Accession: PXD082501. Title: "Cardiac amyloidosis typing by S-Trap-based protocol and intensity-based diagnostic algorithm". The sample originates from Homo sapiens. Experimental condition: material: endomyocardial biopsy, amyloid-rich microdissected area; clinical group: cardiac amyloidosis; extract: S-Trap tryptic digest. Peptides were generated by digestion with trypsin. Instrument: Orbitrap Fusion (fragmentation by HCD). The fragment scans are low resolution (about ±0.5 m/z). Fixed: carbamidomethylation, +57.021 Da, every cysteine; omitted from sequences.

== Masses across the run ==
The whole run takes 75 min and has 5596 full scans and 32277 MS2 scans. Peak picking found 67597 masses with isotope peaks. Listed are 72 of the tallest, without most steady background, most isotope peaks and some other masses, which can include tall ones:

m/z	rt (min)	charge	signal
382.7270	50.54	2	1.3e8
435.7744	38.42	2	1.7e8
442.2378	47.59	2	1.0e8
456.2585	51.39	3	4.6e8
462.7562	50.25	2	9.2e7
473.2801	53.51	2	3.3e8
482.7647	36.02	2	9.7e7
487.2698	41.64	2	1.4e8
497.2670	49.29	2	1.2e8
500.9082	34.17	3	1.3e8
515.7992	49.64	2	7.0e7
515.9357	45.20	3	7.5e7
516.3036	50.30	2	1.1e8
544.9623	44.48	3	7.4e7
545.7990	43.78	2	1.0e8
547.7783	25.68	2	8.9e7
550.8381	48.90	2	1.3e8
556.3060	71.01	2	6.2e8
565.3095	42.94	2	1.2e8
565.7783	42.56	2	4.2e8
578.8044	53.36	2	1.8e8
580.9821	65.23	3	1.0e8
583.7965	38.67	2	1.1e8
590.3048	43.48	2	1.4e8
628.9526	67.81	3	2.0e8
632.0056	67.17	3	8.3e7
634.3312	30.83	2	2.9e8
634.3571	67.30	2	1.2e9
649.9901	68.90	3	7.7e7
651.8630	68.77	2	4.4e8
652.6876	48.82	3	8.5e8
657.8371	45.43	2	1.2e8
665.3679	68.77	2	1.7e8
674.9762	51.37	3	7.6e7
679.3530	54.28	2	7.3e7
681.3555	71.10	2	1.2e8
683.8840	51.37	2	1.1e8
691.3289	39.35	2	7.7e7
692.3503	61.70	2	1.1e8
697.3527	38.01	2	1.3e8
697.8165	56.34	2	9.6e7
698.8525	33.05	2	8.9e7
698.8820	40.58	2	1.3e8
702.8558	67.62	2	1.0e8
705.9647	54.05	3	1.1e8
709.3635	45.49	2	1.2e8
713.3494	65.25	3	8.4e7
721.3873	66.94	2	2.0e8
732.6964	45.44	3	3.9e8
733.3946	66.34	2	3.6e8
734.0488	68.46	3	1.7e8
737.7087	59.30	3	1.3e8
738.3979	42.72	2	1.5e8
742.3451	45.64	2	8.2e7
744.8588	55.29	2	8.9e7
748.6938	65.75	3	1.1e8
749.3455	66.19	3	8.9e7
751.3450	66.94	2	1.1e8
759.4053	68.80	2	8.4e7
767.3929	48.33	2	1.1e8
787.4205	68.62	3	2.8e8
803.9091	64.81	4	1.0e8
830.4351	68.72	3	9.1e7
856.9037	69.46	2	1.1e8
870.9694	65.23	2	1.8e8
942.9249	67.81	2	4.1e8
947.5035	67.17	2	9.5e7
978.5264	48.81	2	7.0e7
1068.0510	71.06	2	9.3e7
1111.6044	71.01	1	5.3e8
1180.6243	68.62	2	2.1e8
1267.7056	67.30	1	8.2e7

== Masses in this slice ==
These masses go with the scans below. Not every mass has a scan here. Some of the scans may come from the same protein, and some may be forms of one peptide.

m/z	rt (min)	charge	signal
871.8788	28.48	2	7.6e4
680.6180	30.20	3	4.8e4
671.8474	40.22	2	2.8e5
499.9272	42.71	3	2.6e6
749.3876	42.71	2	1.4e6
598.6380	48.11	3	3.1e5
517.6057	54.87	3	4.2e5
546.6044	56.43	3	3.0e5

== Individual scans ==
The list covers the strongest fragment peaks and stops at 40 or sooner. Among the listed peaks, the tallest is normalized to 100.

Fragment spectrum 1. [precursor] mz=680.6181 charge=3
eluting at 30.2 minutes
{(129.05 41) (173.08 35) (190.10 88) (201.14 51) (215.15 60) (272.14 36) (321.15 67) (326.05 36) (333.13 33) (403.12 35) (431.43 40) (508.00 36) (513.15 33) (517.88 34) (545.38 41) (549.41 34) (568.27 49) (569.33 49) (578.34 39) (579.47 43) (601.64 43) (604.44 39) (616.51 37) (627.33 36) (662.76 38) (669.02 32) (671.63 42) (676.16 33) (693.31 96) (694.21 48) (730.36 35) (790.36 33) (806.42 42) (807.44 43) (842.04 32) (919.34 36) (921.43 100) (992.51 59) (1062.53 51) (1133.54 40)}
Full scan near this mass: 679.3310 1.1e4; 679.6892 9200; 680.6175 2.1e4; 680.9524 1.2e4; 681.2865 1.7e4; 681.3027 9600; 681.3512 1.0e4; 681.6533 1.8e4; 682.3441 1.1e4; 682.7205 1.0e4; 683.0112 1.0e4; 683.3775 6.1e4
Peaks accounted for: 190.10 b1, 321.15 y3, 578.34 y5, 579.47 y15^3, 693.31 y6, 694.21 y6 iso1, 790.36 b6, 806.42 y7, 919.34 b7, 921.43 y8, 992.51 y9
Possible sequences:
1. (+42.01)-M(+15.99)DKNENEEADLDEQSSK (prob. 98%)
Protein: Protein phosphatase 1 regulatory subunit 12B (PPP1R12B, O60237)

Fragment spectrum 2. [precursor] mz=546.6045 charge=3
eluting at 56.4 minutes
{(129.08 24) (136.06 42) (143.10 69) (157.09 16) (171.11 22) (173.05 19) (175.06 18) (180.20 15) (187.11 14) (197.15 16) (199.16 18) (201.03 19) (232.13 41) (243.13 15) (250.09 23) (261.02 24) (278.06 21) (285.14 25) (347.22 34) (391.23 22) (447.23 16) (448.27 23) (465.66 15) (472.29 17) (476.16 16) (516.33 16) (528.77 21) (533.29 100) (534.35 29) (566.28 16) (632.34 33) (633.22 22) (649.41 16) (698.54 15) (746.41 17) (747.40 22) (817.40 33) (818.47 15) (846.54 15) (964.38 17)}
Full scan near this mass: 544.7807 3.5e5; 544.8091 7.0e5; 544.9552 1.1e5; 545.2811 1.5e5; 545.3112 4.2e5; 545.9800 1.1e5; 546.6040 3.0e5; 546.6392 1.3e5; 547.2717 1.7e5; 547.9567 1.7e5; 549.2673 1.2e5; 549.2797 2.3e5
Peaks accounted for: 136.06 immonium Y, 143.10 a2, 157.09 y1-18, 171.11 b2, 175.06 y1, 232.13 y2, 285.14 b3, 347.22 y3, 448.27 b4, 476.16 y4, 533.29 y5, 534.35 y5 iso1, 632.34 y6, 817.40 y8, 818.47 y8 iso1, 964.38 y9
Possible sequences:
1. GLNYIIM(+15.99)GQVGEDGR (prob. 99%)
Protein: Procollagen C-endopeptidase enhancer 2 (PCOLCE2, Q9UKZ9)

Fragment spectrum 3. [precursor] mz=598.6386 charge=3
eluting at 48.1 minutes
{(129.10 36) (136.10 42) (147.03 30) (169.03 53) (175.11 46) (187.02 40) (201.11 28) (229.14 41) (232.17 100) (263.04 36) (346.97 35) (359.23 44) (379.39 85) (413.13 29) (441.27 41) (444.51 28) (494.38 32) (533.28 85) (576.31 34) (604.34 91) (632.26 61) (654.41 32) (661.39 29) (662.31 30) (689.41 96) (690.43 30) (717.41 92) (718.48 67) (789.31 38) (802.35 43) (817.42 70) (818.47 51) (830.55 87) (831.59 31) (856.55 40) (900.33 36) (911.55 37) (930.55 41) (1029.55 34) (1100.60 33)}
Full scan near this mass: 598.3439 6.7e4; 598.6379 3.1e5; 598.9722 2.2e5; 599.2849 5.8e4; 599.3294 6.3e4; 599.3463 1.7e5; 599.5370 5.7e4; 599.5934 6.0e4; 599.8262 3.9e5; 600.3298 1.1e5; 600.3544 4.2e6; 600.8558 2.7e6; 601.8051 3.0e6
Against scan 2, the neutral mass is about 156.10 Da heavier. Recurring here: that scan's y1, y2, y5, y6 and y8. Shifted by that mass: that scan's b3 to 441.27 (b4 here), b4 to 604.34 (b5 here).
Peaks accounted for: 129.10 a1, 136.10 immonium Y, 175.11 y1, 232.17 y2, 359.23 b6^2, 413.13 a4, 441.27 b4, 533.28 y5, 604.34 b5, 632.26 y6, 717.41 b6, 817.42 y8, 830.55 b7, 831.59 b7 iso1
Possible sequences:
1. RGLNYIIM(+15.99)GQVGEDGR (prob. 99%)
Protein: Procollagen C-endopeptidase enhancer 2 (PCOLCE2, Q9UKZ9)

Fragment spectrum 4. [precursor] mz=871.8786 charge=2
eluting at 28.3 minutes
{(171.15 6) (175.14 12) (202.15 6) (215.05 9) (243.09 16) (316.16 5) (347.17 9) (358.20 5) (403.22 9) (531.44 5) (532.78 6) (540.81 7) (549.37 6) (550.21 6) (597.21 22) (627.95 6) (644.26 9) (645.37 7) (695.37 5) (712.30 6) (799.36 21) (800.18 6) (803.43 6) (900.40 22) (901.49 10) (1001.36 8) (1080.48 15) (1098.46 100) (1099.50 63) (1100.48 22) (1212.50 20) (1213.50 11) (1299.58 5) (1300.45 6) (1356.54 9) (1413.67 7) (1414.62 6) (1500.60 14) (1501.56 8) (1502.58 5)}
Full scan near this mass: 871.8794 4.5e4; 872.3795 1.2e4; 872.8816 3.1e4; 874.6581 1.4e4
Peaks accounted for: 175.14 y1, 215.05 a2, 243.09 b2, 347.17 y3, 540.81 y10-18^2, 550.21 y10^2, 597.21 y5, 695.37 y6-17, 712.30 y6, 799.36 y7, 800.18 y7 iso1, 900.40 y8, 901.49 y8 iso1, 1001.36 y9, 1080.48 y10-18, 1098.46 y10, 1099.50 y10 iso1, 1212.50 y11, 1213.50 y11 iso1, 1299.58 y12, 1356.54 y13, 1413.67 y14, 1414.62 y14 iso1, 1500.60 y15, 1501.56 y15 iso1
Possible sequences:
1. LESGGSNPTTSDSYGDR (prob. 99%)
Protein: Protein phosphatase 1 regulatory subunit 12B (PPP1R12B, O60237)

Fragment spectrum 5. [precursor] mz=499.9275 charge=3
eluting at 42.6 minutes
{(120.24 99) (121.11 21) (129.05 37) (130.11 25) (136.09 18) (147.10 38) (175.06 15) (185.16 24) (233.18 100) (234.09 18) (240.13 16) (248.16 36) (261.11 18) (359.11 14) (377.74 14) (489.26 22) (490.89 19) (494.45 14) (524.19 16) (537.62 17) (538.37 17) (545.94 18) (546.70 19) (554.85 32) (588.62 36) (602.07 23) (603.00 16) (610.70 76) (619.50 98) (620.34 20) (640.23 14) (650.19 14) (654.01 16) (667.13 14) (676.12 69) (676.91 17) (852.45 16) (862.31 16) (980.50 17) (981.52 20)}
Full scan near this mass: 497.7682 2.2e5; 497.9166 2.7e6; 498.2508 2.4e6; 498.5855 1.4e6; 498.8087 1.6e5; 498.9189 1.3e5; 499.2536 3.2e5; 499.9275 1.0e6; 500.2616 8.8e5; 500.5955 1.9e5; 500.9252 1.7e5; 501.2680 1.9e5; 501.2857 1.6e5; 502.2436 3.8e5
Peaks accounted for: 129.05 y1-18, 147.10 y1, 240.13 b2-18, 359.11 b6^2, 545.94 b10-18^2, 554.85 b10^2, 588.62 y5, 619.50 b5, 620.34 b5 iso1, 676.12 b12^2
Possible sequences:
1. KEHHSPHGPTRSK (prob. 98%)
Protein: Reticulon-4 receptor-like 1 (RTN4RL1, Q86UN2)

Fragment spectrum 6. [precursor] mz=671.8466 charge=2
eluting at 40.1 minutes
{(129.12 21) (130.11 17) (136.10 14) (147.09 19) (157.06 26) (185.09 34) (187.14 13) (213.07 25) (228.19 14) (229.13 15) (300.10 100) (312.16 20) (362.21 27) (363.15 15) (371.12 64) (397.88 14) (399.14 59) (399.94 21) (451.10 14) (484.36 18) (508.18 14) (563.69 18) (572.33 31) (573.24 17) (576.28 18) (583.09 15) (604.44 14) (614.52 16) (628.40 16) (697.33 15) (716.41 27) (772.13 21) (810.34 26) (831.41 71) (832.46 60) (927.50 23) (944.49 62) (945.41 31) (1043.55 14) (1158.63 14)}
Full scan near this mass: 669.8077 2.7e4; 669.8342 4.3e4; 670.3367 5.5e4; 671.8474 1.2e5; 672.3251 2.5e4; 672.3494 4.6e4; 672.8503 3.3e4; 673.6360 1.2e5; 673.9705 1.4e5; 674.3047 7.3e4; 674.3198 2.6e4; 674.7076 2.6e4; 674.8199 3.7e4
Peaks accounted for: 129.12 y1-18, 147.09 y1, 157.06 a2, 185.09 b2, 300.10 b3, 362.21 y3, 371.12 a4, 399.14 b4, 399.94 b4 iso1, 484.36 a5, 572.33 y5, 628.40 y12^2, 716.41 y7, 831.41 y8, 927.50 y9-17, 944.49 y9, 945.41 y9 iso1, 1043.55 y10, 1158.63 y11
Possible sequences:
1. SPDVIN(+0.98)GSPISQK (prob. 98%)
Protein: Complement factor H (CFH, P08603)

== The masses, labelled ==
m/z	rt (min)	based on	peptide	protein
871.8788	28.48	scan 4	LESGGSNPTTSDSYGDR	PPP1R12B
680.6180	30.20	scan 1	(+42.01)-M(+15.99)DKNENEEADLDEQSSK	PPP1R12B
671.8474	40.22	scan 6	SPDVIN(+0.98)GSPISQK	CFH
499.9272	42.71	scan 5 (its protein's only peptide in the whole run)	KEHHSPHGPTRSK	RTN4RL1 (rests on one peptide)
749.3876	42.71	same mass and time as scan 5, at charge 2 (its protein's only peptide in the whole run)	KEHHSPHGPTRSK	RTN4RL1 (rests on one peptide)
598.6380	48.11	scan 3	RGLNYIIM(+15.99)GQVGEDGR	PCOLCE2
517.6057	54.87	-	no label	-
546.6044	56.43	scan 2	GLNYIIM(+15.99)GQVGEDGR	PCOLCE2

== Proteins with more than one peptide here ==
- Scans 1 and 4: 2 peptides of Protein phosphatase 1 regulatory subunit 12B (PPP1R12B, O60237). These scans cover residues 775-791 and 837-853 of its 982 residues.
- Scans 2 and 3: 2 peptides of Procollagen C-endopeptidase enhancer 2 (PCOLCE2, Q9UKZ9). These scans cover residues 372-387 of its 415 residues.